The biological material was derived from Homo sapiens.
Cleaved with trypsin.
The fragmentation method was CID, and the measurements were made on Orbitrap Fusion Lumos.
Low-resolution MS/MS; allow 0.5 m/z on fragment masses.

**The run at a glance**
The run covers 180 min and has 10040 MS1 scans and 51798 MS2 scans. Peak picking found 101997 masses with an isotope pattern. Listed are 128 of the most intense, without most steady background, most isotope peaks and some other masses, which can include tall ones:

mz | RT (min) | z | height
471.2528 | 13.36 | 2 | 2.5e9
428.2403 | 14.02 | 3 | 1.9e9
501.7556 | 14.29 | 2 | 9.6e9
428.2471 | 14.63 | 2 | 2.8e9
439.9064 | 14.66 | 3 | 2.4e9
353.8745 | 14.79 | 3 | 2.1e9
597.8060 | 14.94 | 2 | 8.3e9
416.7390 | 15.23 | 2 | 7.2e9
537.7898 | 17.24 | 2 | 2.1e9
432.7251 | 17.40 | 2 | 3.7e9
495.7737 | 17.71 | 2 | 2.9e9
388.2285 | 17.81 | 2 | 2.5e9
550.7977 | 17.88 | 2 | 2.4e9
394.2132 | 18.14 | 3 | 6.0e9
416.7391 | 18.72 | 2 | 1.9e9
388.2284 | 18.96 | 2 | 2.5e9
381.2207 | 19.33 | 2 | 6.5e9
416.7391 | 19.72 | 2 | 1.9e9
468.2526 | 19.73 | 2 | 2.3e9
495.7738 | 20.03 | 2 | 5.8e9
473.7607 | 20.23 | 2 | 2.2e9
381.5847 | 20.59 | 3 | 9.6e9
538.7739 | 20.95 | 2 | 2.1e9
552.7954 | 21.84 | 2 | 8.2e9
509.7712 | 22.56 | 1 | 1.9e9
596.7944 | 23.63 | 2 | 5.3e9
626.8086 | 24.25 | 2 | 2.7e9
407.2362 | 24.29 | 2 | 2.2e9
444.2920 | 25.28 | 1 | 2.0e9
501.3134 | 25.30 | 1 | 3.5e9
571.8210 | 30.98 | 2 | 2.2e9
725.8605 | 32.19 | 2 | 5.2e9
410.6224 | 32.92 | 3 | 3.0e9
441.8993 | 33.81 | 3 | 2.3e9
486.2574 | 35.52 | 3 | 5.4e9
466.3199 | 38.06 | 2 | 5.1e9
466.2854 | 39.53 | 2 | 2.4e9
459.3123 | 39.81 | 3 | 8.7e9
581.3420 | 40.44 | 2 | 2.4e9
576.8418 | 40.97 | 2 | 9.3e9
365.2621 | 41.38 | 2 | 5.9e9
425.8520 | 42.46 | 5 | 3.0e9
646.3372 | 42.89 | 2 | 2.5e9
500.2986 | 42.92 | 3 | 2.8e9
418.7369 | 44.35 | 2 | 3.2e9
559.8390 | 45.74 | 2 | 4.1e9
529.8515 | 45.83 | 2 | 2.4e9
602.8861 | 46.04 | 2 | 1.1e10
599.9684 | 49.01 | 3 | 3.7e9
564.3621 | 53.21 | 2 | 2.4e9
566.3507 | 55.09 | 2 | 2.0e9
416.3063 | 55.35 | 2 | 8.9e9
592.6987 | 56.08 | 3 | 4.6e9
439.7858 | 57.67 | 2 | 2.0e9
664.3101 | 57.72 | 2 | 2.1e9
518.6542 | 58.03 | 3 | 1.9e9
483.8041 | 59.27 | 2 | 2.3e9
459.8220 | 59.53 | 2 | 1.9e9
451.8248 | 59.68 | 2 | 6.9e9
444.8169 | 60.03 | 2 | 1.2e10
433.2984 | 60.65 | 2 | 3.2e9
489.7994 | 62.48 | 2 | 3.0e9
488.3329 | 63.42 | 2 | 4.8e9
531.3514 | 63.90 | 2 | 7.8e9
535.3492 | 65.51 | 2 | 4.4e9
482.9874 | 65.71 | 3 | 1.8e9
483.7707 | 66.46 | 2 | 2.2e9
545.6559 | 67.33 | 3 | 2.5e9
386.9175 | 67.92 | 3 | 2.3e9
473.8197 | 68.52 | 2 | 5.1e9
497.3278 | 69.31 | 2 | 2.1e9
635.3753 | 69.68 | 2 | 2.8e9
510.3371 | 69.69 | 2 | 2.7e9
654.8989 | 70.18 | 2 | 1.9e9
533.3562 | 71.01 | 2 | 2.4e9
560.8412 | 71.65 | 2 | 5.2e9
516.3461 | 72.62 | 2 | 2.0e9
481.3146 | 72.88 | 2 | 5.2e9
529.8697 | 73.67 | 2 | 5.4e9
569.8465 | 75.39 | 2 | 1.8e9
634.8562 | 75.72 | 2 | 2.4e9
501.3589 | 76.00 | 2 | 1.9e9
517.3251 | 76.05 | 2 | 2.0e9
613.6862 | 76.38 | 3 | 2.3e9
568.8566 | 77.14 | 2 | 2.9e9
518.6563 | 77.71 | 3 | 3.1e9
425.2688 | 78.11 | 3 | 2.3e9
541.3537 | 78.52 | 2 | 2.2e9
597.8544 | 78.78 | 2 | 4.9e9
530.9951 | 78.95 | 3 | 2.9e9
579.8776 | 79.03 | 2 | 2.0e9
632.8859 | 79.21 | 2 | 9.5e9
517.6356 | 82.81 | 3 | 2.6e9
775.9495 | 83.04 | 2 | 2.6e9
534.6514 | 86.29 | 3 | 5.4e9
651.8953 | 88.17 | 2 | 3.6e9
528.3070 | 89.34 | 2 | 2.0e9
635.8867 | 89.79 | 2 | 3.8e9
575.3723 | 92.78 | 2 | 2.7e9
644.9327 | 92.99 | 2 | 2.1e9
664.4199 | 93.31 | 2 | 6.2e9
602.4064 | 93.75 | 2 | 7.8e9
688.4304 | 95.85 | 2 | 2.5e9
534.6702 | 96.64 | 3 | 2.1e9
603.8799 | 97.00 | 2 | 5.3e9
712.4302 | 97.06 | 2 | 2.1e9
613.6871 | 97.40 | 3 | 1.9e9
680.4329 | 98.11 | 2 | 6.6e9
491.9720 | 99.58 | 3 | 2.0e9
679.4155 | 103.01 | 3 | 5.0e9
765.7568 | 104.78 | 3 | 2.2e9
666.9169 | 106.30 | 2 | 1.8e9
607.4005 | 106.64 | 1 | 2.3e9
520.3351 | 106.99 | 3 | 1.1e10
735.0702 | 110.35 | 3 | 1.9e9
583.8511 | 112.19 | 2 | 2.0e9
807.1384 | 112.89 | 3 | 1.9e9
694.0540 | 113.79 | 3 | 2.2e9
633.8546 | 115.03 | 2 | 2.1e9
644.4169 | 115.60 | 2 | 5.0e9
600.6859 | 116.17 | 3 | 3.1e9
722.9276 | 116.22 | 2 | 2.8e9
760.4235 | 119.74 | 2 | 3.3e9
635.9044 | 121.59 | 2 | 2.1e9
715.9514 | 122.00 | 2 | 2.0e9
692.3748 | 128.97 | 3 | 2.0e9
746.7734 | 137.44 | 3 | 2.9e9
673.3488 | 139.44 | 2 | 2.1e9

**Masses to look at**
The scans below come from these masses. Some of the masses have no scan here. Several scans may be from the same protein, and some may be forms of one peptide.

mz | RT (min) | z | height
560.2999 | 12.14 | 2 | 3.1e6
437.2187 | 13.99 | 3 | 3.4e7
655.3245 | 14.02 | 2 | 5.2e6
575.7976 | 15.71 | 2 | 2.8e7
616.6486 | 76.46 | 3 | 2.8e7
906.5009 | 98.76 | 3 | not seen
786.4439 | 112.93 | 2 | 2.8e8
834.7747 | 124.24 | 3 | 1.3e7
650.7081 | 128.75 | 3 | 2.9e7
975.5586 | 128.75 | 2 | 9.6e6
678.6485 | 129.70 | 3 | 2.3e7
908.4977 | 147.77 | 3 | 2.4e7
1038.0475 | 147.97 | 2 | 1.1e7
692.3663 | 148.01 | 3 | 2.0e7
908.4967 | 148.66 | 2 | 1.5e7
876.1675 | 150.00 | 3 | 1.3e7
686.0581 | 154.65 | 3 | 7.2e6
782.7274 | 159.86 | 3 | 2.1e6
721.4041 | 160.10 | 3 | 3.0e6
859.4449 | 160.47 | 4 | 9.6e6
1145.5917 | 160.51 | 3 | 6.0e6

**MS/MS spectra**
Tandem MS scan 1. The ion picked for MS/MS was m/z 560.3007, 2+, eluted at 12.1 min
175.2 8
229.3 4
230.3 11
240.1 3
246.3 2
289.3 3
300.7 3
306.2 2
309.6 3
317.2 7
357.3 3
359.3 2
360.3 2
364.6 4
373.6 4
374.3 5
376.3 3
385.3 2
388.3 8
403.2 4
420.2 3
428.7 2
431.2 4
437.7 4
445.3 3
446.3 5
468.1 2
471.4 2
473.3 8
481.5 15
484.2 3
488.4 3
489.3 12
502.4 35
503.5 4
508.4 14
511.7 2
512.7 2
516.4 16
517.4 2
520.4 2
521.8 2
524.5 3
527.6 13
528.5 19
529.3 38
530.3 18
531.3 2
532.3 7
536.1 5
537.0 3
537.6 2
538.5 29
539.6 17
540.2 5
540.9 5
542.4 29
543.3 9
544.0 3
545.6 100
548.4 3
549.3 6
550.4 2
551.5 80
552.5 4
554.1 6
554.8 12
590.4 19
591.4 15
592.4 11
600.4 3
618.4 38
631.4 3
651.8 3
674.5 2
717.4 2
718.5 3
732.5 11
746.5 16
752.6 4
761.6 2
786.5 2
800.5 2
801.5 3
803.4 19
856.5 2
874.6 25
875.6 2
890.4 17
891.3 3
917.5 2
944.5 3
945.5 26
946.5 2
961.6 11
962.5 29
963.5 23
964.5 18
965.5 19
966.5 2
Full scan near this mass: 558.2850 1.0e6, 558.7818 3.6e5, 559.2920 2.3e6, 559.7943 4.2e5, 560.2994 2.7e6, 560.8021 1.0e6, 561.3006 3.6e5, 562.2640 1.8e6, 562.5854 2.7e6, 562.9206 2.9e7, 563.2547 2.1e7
Interpretation: (tmt)-SATEQQAR
Chance of being right: 0.99
Fragment annotation:
ion	m/z
y1	175.2
y2	246.3
a1	289.3
b1	317.2
y3-17	357.3
y3	374.3
b2	388.3
b3-18	471.4
b3	489.3
y4	502.4
y4 M+1	503.5
prec-18^2	551.5
a4	590.4
b4-18	600.4
b4	618.4
y5	631.4
y6	732.5
b5	746.5
y7	803.4
b6-18	856.5
b6	874.6
b6 M+1	875.6
a7	917.5
b7	945.5
b7 M+1	946.5

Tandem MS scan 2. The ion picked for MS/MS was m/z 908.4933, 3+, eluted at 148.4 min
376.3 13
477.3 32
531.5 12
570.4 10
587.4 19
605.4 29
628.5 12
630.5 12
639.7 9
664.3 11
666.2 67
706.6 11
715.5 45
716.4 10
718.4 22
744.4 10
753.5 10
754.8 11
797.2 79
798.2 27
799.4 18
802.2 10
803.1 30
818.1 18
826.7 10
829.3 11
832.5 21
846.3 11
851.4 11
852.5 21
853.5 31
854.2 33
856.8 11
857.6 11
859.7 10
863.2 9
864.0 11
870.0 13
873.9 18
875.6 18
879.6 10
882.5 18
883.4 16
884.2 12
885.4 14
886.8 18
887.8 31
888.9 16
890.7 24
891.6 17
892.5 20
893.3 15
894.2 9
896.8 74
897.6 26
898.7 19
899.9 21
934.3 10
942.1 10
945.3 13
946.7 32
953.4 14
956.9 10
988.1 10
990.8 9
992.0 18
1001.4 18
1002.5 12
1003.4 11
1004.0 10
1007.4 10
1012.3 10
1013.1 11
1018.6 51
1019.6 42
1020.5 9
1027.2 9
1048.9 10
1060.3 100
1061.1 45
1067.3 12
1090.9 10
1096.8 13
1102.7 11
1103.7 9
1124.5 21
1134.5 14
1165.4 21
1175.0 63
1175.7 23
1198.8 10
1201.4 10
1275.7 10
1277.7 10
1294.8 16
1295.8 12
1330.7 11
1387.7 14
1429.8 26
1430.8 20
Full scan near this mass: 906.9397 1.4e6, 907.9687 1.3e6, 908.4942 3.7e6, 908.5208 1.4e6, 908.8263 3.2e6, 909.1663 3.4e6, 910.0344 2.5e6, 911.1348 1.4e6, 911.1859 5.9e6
Interpretation: (tmt)-WIVSGSEDNLVYIWNLQTK(tmt)
Chance of being right: 0.99
Fragment annotation:
ion	m/z
y1	376.3
y2	477.3
y3	605.4
b10^2	666.2
b11^2 or b4	715.5
y4	718.4
b12^2	797.2
y5	832.5
b13^2	853.5
b14^2	946.7
y6	1018.6
y6 M+1	1019.6
b16^2	1060.3
b18^2	1175.0
y8-17	1277.7
y8	1294.8
y8 M+1	1295.8
b10	1330.7
b11	1429.8
b11 M+1	1430.8

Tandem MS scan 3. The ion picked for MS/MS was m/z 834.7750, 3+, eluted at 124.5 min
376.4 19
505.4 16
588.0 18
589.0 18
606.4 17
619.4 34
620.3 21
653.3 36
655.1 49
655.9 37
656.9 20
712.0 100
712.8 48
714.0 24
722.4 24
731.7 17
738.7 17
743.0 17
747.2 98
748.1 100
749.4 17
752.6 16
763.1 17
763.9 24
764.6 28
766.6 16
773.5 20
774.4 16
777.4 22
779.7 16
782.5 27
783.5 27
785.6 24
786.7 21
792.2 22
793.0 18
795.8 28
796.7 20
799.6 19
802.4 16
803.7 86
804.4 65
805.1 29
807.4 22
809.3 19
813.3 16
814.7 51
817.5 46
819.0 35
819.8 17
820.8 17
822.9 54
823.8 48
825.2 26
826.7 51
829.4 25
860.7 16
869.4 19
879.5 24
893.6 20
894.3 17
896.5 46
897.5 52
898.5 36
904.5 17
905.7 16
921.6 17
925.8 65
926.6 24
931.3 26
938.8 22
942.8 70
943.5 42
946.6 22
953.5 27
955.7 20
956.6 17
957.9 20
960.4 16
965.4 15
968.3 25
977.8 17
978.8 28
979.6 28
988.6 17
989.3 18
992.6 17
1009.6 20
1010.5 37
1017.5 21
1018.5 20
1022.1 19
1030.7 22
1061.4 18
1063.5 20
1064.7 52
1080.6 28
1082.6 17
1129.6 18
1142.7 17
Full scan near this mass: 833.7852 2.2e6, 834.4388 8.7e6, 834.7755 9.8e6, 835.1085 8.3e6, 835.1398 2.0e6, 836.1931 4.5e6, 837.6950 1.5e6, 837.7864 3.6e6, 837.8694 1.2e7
Interpretation: no peptide assigned

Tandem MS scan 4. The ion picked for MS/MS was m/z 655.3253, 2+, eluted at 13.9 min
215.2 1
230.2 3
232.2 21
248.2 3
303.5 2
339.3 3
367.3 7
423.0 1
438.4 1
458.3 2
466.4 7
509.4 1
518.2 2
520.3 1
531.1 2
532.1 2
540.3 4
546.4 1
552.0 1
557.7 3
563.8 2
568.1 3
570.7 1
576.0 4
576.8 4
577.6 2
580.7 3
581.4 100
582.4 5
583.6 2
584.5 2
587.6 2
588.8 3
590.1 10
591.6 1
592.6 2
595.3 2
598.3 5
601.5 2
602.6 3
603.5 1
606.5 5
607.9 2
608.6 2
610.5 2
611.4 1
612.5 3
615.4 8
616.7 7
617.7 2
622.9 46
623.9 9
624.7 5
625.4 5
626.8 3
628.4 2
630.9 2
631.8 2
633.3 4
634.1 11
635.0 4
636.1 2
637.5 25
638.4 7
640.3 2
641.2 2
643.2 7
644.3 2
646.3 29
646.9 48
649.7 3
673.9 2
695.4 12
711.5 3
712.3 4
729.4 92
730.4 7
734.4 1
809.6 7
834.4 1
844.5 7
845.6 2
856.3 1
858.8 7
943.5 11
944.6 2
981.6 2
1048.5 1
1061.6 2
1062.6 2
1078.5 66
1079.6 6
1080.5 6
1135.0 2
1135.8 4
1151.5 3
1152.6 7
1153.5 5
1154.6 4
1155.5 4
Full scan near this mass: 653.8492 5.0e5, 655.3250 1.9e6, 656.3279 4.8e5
Interpretation: (tmt)-HVDNPNGDGR
Chance of being right: 0.99
Fragment annotation:
ion	m/z
y2	232.2
a1	339.3
b1	367.3
b2	466.4
b3	581.4
b3 M+1	582.4
y6	615.4
prec-18^2	646.3
b4	695.4
y7-18	711.5
y7	729.4
y7 M+1	730.4
y8	844.5
y8 M+1	845.6
y9	943.5
y9 M+1	944.6
b8	1078.5
b8 M+1	1079.6

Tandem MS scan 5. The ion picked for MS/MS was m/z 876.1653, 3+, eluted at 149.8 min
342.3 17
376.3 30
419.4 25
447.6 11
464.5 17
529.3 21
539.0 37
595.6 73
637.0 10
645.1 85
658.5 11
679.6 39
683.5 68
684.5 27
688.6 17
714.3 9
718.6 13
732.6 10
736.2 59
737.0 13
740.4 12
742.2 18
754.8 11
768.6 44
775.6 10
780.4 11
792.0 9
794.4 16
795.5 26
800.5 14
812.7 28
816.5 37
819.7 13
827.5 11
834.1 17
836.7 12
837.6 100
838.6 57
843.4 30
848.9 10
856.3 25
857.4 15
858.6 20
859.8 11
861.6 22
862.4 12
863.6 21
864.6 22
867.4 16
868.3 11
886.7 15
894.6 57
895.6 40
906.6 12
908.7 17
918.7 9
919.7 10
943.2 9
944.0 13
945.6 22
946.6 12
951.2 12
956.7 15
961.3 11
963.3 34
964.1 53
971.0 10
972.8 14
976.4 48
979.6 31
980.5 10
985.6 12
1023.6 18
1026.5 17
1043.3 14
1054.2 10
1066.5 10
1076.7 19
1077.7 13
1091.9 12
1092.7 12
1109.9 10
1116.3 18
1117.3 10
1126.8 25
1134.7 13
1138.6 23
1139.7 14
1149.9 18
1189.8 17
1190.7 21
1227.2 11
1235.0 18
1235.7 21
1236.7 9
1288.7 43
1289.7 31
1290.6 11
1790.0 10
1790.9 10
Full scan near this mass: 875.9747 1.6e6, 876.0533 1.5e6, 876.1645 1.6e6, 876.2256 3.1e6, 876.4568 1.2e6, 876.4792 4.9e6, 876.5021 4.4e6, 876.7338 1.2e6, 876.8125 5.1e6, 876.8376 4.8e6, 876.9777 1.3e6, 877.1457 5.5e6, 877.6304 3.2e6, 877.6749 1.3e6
Interpretation: (tmt)-LSVPATFMLVSLDEGPGPPIK(tmt)
Chance of being right: 0.99
Fragment annotation:
ion	m/z
y4^2	342.3
y1	376.3
y6^2	419.4
b3	529.3
b8^2	539.0
b10^2	645.1
b11-18^2	679.6
y4	683.5
y4 M+1	684.5
b11^2	688.6
b12-18^2	736.2
y5	740.4
y6	837.6
y6 M+1	838.6
b15-18^2	886.7
y7	894.6
b16^2	944.0
b7	945.6
b7 M+1	946.6
b17^2	972.8
y8	1023.6
b8	1076.7
b8 M+1	1077.7
y9	1138.6
y9 M+1	1139.7
b9	1189.8
b10	1288.7
b10 M+1	1289.7
b15	1790.0
b15 M+1	1790.9

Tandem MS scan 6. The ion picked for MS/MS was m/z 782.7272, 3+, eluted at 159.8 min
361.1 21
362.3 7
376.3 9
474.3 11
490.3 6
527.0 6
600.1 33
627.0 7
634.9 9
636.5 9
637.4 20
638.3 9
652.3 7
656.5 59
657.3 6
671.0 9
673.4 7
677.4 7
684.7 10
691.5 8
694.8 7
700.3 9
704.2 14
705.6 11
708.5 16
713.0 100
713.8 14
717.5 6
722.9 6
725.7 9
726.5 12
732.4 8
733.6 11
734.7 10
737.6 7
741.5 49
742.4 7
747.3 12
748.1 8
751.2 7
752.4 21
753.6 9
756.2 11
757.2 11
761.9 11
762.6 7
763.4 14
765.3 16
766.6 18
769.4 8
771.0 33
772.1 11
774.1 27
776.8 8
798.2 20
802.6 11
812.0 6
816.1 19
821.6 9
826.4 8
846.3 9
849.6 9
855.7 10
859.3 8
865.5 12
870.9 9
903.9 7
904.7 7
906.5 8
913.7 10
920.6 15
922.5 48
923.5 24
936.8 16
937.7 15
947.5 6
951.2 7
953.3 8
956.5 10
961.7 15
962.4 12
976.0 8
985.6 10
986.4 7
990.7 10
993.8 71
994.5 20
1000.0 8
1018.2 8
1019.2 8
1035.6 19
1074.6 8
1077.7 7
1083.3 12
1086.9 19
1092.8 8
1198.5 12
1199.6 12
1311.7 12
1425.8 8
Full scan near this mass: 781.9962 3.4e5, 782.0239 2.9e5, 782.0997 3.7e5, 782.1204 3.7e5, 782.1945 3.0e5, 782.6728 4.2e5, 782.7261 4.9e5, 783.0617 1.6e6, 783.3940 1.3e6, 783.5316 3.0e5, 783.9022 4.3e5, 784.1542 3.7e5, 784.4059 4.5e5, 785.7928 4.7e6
Interpretation: (tmt)-AYMMDDLELIGLDYLWR
Chance of being right: 0.90
Fragment annotation:
ion	m/z
y2	361.1
y2 M+1	362.3
y3	474.3
b8^2	600.1
y4	637.4
y4 M+1	638.3
b9^2	656.5
b10^2	713.0
b4	726.5
b11^2	741.5
y5	752.4
prec-18^3	776.8
b12^2	798.2
b13^2	855.7
y6	865.5
y7	922.5
y7 M+1	923.5
b6	956.5
b15^2	993.8
y8	1035.6
b16-18^2	1077.7
b8	1198.5
b8 M+1	1199.6

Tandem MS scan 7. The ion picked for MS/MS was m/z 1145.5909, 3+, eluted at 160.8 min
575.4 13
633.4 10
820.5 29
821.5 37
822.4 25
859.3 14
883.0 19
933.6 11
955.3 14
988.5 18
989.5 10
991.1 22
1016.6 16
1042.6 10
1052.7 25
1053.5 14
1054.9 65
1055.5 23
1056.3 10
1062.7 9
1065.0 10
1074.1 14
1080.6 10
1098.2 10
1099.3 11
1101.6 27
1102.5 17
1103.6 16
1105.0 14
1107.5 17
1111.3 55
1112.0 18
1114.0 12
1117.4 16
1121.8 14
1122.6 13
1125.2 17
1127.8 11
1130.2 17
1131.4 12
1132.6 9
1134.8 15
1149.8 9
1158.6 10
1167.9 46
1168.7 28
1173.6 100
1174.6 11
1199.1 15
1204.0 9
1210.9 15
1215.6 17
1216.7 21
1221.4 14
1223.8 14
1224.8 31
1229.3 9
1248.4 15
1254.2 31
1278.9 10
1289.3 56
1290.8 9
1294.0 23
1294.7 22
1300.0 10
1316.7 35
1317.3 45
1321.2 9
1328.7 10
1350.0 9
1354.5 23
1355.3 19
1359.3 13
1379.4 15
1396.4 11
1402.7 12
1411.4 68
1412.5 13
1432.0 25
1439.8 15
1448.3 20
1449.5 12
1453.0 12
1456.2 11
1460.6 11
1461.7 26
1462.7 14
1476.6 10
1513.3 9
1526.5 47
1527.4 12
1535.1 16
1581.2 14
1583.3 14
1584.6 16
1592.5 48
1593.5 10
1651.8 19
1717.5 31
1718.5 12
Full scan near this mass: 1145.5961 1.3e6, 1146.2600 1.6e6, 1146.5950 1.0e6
Interpretation: (tmt)-GPRPVQSVVPEMEESGAQLLLEMLTFNPH
Chance of being right: 0.99
Fragment annotation:
ion	m/z
b9^2	575.4
y7	859.3
b14^2	883.0
b16^2	955.3
y8	988.5
y8 M+1	989.5
b18^2	1054.9
y9	1101.6
y9 M+1	1102.5
b19^2	1111.3
b9	1149.8
b20^2	1167.9
b23^2	1354.5
y26^2	1448.3
y27^2	1526.5
b26^2	1535.1

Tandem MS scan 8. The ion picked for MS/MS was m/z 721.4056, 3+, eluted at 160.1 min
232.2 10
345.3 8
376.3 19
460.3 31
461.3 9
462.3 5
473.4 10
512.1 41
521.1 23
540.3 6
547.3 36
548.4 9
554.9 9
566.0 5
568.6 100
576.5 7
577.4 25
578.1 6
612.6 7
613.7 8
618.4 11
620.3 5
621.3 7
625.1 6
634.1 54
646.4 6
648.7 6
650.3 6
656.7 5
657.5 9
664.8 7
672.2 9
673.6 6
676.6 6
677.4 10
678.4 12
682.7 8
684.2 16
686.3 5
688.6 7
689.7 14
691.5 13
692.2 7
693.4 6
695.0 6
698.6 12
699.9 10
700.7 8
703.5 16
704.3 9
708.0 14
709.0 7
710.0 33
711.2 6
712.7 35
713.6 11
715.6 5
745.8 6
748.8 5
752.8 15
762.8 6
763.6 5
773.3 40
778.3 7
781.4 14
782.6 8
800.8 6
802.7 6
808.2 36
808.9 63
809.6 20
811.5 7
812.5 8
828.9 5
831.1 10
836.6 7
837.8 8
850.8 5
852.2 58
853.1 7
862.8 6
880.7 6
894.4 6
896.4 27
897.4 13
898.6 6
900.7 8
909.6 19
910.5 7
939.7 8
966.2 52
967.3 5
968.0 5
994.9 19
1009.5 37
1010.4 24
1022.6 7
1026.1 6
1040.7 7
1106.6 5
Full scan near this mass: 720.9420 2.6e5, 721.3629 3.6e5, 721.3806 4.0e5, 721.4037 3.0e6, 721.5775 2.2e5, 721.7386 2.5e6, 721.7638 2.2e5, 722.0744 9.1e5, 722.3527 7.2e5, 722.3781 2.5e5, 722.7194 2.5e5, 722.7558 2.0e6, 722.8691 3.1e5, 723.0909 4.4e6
Interpretation: (tmt)-LQAAVVQTLIDYASDIGR
Chance of being right: 0.99
Fragment annotation:
ion	m/z
y2	232.2
y3	345.3
y4	460.3
y4 M+1	461.3
y5	547.3
y5 M+1	548.4
b9-18^2	568.6
b9^2	577.4
y6	618.4
b10^2	634.1
b11^2	691.5
b12^2	773.3
y7	781.4
b13^2	808.9
b6	811.5
b14^2	852.2
y8	896.4
y8 M+1	897.4
b15-18^2	900.7
b15^2	909.6
b7	939.7
b16^2	966.2
y9	1009.5
y9 M+1	1010.4
b8-18	1022.6
b8	1040.7

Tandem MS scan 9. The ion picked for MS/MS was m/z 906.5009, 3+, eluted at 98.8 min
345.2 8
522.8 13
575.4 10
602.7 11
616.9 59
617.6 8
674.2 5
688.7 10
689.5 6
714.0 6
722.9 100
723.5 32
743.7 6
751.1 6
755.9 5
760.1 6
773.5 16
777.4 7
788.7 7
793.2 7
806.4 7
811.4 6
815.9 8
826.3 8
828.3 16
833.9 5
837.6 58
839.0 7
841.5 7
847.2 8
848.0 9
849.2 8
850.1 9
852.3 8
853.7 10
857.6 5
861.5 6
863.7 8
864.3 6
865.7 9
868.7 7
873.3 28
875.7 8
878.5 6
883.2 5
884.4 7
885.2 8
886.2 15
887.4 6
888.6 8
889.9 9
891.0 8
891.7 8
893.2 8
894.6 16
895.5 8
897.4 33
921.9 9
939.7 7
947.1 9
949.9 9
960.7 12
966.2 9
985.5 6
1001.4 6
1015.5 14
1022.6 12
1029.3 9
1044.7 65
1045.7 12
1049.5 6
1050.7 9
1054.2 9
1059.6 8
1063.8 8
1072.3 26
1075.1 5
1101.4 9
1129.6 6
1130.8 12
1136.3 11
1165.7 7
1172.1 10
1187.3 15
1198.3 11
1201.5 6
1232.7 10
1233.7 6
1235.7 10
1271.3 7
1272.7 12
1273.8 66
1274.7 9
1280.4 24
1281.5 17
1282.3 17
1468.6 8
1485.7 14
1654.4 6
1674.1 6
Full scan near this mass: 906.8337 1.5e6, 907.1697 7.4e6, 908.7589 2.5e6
Interpretation: (tmt)-DLC(cam)SGLK(tmt)PDTQPQMIQAK(tmt)
Chance of being right: 0.99
Fragment annotation:
ion	m/z
b1	345.2
y7^2	522.8
y3	575.4
b7^2	616.9
y4	688.7
y4 M+1	689.5
b9^2	722.9
y11^2	743.7
b10^2	773.5
b11^2	837.6
b6-18	857.6
b6	875.7
b12^2	886.2
y12^2	921.9
b13^2	949.9
b14^2	1015.5
y7	1044.7
y7 M+1	1045.7
y15^2	1050.7
b15^2	1072.3
y16^2	1130.8
b16^2	1136.3
b17^2	1172.1
y17^2	1187.3
b7	1232.7
b7 M+1	1233.7
y9	1273.8
y9 M+1	1274.7
y11	1485.7
b11	1674.1

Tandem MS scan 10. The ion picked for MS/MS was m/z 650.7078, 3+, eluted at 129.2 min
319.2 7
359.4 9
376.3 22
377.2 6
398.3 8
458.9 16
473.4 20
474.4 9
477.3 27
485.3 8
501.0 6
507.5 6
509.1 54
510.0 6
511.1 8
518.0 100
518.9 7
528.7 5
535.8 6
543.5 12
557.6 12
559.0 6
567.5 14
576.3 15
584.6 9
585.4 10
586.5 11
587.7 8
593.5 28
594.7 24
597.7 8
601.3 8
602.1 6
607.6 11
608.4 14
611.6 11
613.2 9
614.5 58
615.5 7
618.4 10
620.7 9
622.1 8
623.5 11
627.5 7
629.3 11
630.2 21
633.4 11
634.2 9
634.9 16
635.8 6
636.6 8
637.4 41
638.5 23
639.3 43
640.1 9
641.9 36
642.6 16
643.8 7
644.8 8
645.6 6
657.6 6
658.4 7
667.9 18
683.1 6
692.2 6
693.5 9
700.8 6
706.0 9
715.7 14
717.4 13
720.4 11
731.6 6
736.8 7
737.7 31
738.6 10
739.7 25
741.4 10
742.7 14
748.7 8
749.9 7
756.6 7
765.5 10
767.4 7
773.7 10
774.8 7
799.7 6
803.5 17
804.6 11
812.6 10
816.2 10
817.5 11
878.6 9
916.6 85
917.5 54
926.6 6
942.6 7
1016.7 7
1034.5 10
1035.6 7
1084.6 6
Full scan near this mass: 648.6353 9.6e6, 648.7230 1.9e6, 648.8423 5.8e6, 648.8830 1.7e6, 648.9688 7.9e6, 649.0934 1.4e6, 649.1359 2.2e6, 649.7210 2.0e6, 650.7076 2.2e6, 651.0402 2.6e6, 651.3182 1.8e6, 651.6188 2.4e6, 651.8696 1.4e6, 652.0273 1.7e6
Interpretation: (tmt)-VFVDLLPATQC(cam)TK(tmt)
Chance of being right: 0.99
Fragment annotation:
ion	m/z
y3^2	319.2
y1	376.3
y1 M+1	377.2
b6^2	458.9
y2	477.3
b7^2	507.5
y7^2	518.0
b9^2	593.5
y3	637.4
y3 M+1	638.5
prec-18^3	644.8
b11^2 or y11^2	737.7
y4	765.5
b5	803.5
b5 M+1	804.6
b6	916.6
b6 M+1	917.5
y7	1034.5
y7 M+1	1035.6
b8	1084.6

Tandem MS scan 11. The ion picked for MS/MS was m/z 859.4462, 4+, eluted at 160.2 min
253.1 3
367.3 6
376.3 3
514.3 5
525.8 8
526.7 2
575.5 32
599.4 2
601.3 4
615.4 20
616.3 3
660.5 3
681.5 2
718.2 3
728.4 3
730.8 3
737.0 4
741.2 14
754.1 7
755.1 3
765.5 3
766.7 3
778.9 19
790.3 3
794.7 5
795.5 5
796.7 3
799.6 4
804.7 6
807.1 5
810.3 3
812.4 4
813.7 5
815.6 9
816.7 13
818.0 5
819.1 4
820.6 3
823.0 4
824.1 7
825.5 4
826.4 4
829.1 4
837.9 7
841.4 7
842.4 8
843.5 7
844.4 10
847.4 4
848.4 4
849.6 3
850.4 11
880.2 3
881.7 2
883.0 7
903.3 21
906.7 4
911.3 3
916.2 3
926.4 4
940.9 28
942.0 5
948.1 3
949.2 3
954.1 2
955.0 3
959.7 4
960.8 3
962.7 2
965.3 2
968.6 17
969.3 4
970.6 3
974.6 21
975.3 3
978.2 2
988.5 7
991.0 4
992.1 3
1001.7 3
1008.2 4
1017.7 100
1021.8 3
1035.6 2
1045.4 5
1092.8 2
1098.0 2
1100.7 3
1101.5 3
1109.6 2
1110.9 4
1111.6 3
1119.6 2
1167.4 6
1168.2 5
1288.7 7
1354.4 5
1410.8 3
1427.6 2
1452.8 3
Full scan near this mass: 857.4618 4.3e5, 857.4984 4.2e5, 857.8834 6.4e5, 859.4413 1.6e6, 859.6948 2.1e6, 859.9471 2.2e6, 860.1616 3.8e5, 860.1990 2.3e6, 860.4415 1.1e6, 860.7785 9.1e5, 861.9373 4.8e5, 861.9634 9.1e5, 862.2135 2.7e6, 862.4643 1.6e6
Same neutral mass as scan 7, at another charge. Shared peaks include that scan's b9^2, y8 and y9.
Interpretation: (tmt)-GPRPVQSVVPEMEESGAQLLLEMLTFNPH
Chance of being right: 0.99
Fragment annotation:
ion	m/z
y2	253.1
y3	367.3
y4	514.3
b8^2	525.8
b9^2	575.5
y5	615.4
y5 M+1	616.3
y8	988.5
y9	1101.5

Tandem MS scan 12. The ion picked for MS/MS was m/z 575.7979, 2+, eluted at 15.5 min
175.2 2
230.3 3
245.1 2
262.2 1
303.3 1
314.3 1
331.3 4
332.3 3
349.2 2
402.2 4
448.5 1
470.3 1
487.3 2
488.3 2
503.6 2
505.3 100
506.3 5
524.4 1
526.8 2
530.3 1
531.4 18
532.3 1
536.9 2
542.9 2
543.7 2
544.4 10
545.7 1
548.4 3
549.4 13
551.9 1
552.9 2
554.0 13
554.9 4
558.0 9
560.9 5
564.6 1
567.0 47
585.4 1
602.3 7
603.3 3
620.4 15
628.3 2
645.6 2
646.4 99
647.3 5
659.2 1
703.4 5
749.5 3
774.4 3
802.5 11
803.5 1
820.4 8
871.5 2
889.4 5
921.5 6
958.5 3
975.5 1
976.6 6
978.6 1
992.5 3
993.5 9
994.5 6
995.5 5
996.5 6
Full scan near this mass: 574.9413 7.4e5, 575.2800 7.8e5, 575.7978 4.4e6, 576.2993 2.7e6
Interpretation: (tmt)-TAEN(deam)GVSSR
Chance of being right: 0.99
Fragment annotation:
ion	m/z
y1	175.2
y2	262.2
y3	349.2
b2	402.2
y5-18	487.3
y5	505.3
y5 M+1	506.3
b3	531.4
b3 M+1	532.3
prec-18^2	567.0
y6-18	602.3
y6	620.4
b4	646.4
b4 M+1	647.3
b5	703.4
y7	749.5
a6	774.4
b6	802.5
y8	820.4
b7-18	871.5
b7	889.4
b8-18	958.5
b8	976.6

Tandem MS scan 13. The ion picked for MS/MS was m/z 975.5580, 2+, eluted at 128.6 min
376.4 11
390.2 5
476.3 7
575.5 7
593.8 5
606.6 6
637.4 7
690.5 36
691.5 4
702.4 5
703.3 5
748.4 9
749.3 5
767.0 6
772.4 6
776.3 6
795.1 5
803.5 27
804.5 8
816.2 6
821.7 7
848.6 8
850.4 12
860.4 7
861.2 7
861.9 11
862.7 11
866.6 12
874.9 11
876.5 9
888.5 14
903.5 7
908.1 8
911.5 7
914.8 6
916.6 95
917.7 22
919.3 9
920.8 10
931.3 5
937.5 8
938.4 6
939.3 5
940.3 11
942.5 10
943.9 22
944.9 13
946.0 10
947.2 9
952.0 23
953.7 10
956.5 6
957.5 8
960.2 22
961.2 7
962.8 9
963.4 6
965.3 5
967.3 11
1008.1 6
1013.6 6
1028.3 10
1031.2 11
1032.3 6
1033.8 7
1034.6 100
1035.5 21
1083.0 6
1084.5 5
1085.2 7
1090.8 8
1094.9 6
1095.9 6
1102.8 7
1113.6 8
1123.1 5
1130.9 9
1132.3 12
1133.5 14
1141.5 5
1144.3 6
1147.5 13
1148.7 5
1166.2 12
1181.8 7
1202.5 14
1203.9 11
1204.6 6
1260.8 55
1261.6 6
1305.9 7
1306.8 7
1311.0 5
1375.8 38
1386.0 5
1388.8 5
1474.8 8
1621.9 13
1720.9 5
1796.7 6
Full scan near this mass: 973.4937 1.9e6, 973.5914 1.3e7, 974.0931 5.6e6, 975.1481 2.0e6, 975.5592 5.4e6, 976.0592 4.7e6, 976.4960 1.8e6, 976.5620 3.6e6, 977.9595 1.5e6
The same neutral mass as scan 10, in a different charge state. Recurring here: scan 10's b5, b6, y1, y3 and y7.
Interpretation: (tmt)-VFVDLLPATQC(cam)TK(tmt)
Chance of being right: 0.99
Fragment annotation:
ion	m/z
y1	376.4
b2	476.3
b3	575.5
y3	637.4
b4	690.5
b4 M+1	691.5
y4-17	748.4
y4-17 M+1	749.3
b5	803.5
b5 M+1	804.5
y5	866.6
b6	916.6
b6 M+1	917.7
y6	937.5
y6 M+1	938.4
b7	1013.6
y7	1034.6
y7 M+1	1035.5
y9	1260.8
y9 M+1	1261.6
y10	1375.8
y11	1474.8
y12	1621.9

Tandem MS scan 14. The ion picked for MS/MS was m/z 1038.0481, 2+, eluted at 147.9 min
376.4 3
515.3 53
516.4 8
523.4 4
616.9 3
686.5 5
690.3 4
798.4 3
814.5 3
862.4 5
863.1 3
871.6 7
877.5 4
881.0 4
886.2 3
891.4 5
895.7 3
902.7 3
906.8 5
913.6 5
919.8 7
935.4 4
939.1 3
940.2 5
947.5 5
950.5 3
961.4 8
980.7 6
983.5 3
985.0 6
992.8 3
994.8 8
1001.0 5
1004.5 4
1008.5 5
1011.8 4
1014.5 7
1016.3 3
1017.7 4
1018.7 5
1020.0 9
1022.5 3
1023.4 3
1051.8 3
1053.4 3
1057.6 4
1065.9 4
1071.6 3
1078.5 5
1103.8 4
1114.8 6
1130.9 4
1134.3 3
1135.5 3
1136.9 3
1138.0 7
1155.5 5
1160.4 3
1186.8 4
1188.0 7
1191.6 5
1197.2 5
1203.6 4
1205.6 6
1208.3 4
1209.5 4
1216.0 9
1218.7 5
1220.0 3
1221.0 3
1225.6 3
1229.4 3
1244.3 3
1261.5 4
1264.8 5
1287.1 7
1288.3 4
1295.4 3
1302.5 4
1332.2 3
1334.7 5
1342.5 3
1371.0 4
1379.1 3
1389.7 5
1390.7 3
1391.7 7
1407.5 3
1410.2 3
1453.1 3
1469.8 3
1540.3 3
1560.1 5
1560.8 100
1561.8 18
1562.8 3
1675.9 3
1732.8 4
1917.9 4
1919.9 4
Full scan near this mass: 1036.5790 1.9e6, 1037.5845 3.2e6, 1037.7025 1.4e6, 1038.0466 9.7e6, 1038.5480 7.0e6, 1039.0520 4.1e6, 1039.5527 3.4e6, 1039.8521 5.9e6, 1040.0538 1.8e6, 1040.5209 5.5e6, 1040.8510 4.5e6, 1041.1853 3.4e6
Interpretation: (tmt)-LGDPEELMFQYFK(tmt)
Chance of being right: 0.99
Fragment annotation:
ion	m/z
b3	515.3
b3 M+1	516.4
y2	523.4
y4	814.5
b7	983.5
y7	1205.6
b9	1261.5
y8	1334.7
b10	1389.7
b10 M+1	1390.7
y10	1560.8
y10 M+1	1561.8
y11	1675.9
y12	1732.8

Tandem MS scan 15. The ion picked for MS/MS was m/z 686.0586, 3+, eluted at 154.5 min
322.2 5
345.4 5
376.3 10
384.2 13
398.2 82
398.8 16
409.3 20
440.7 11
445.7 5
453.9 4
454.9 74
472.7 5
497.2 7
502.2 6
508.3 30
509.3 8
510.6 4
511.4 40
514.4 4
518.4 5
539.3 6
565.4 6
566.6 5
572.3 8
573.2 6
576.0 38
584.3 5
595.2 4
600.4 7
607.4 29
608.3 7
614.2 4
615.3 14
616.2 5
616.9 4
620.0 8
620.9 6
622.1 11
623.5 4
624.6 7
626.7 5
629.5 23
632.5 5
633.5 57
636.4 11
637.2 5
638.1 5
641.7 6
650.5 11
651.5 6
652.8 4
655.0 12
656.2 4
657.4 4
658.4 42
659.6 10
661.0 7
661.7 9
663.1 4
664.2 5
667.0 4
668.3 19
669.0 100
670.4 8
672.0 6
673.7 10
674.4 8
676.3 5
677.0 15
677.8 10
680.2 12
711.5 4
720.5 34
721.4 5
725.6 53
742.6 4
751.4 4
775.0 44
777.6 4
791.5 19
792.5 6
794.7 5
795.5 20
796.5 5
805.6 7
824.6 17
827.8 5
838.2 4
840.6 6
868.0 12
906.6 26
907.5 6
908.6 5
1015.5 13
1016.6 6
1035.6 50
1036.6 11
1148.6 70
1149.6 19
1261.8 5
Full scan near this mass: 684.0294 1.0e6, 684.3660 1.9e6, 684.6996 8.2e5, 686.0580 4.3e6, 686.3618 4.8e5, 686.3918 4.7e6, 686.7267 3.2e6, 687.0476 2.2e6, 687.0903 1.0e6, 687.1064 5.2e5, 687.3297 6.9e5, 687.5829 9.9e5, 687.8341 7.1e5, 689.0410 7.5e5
Interpretation: (tmt)-VTLDHIIEDALVVSFR
Chance of being right: 0.99
Fragment annotation:
ion	m/z
y2	322.2
b5^2	398.2
y3	409.3
y8^2	453.9
b6^2	454.9
y4	508.3
y4 M+1	509.3
b7^2	511.4
y9^2	518.4
b8^2	576.0
y5	607.4
y5 M+1	608.3
b9^2	633.5
b4	658.4
b10^2	669.0
prec-18^3	680.2
y6	720.5
y6 M+1	721.4
b11^2	725.6
b12^2	775.0
y7	791.5
y7 M+1	792.5
b5	795.5
b5 M+1	796.5
b13^2	824.6
b14^2	868.0
y8	906.6
y8 M+1	907.5
y9	1035.6
y9 M+1	1036.6
y10	1148.6
y10 M+1	1149.6
y11	1261.8

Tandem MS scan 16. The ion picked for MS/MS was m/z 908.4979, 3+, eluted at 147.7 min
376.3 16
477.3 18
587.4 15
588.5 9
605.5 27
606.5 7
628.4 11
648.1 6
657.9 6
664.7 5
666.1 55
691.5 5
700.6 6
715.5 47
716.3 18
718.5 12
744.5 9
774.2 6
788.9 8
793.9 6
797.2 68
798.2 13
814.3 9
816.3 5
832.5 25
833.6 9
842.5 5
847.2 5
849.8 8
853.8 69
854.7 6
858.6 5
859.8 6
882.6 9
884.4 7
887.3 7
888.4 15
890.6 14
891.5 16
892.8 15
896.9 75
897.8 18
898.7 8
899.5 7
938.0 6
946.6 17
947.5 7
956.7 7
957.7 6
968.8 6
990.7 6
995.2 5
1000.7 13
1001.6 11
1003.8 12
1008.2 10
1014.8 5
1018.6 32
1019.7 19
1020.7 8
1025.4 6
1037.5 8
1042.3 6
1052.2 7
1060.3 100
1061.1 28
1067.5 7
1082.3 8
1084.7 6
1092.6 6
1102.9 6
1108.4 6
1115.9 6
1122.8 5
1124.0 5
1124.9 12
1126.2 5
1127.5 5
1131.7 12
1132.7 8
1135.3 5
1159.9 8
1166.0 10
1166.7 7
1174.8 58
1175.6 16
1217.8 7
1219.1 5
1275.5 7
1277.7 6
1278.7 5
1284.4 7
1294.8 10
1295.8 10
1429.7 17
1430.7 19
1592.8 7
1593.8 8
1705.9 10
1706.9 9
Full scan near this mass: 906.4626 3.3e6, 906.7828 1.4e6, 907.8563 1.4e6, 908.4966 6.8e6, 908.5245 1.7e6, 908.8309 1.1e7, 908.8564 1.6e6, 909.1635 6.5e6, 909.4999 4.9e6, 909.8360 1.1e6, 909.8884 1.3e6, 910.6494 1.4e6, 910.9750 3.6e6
Same precursor as scan 2. Recurring here: scan 2's b18^2, y1, y2, y3, y4, y5, y6 and y8.
Interpretation: (tmt)-WIVSGSEDNLVYIWNLQTK(tmt)
Chance of being right: 0.99
Fragment annotation:
ion	m/z
y1	376.3
y2	477.3
y3-18	587.4
y3	605.5
y3 M+1	606.5
b3	628.4
b10^2	666.1
b4 or b11^2	715.5
y4	718.5
a5	744.5
b12^2	797.2
y5	832.5
y5 M+1	833.6
b13^2	853.8
b14^2	946.6
y6-18	1000.7
b15^2	1003.8
y6	1018.6
y6 M+1	1019.7
b16^2	1060.3
y7	1131.7
y7 M+1	1132.7
b18^2	1174.8
y8-17	1277.7
y8-17 M+1	1278.7
y8	1294.8
y8 M+1	1295.8
b11	1429.7
b11 M+1	1430.7
b12	1592.8
b12 M+1	1593.8
b13	1705.9
b13 M+1	1706.9

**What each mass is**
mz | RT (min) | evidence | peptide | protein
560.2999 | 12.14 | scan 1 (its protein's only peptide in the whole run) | (tmt)-SATEQQAR | DLG5 (rests on one peptide)
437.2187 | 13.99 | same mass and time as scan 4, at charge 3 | (tmt)-HVDNPNGDGR | EGLN1 (or a close relative)
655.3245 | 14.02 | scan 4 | (tmt)-HVDNPNGDGR | EGLN1 (or a close relative)
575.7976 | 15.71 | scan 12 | (tmt)-TAEN(deam)GVSSR | NAA25
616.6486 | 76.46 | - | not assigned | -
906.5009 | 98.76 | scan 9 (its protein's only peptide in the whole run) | (tmt)-DLC(cam)SGLK(tmt)PDTQPQMIQAK(tmt) | POP4 (rests on one peptide)
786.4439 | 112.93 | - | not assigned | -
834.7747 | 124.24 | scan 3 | not assigned | -
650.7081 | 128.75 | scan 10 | (tmt)-VFVDLLPATQC(cam)TK(tmt) | NAA25
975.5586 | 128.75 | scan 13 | (tmt)-VFVDLLPATQC(cam)TK(tmt) | NAA25
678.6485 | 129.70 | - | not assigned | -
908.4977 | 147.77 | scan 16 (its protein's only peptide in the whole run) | (tmt)-WIVSGSEDNLVYIWNLQTK(tmt) | WDR5B (or a close relative) (rests on one peptide)
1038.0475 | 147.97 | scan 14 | (tmt)-LGDPEELMFQYFK(tmt) | NAA25
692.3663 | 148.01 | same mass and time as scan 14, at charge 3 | (tmt)-LGDPEELMFQYFK(tmt) | NAA25
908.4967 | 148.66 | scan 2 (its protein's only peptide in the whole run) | (tmt)-WIVSGSEDNLVYIWNLQTK(tmt) | WDR5B (or a close relative) (rests on one peptide)
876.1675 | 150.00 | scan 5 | (tmt)-LSVPATFMLVSLDEGPGPPIK(tmt) | USP9X
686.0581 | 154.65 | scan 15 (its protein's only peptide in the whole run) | (tmt)-VTLDHIIEDALVVSFR | PWWP2A (rests on one peptide)
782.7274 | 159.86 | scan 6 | (tmt)-AYMMDDLELIGLDYLWR | USP9X
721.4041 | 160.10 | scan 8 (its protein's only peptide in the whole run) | (tmt)-LQAAVVQTLIDYASDIGR | ARHGAP11A (rests on one peptide)
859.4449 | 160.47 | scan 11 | (tmt)-GPRPVQSVVPEMEESGAQLLLEMLTFNPH | CDK4
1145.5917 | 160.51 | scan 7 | (tmt)-GPRPVQSVVPEMEESGAQLLLEMLTFNPH | CDK4

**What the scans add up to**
- Scans 5 and 6: 2 peptides of Ubiquitin carboxyl-terminal hydrolase 9X (USP9X, Q93008). These scans cover residues 760-776 and 2199-2219 of its 2554 residues.
- Scans 10, 12, 13 and 14: 3 peptides of N-alpha-acetyltransferase 25, NatB auxiliary subunit (NAA25, Q14CX7). These scans cover residues 345-357, 371-383 and 715-723 of its 972 residues.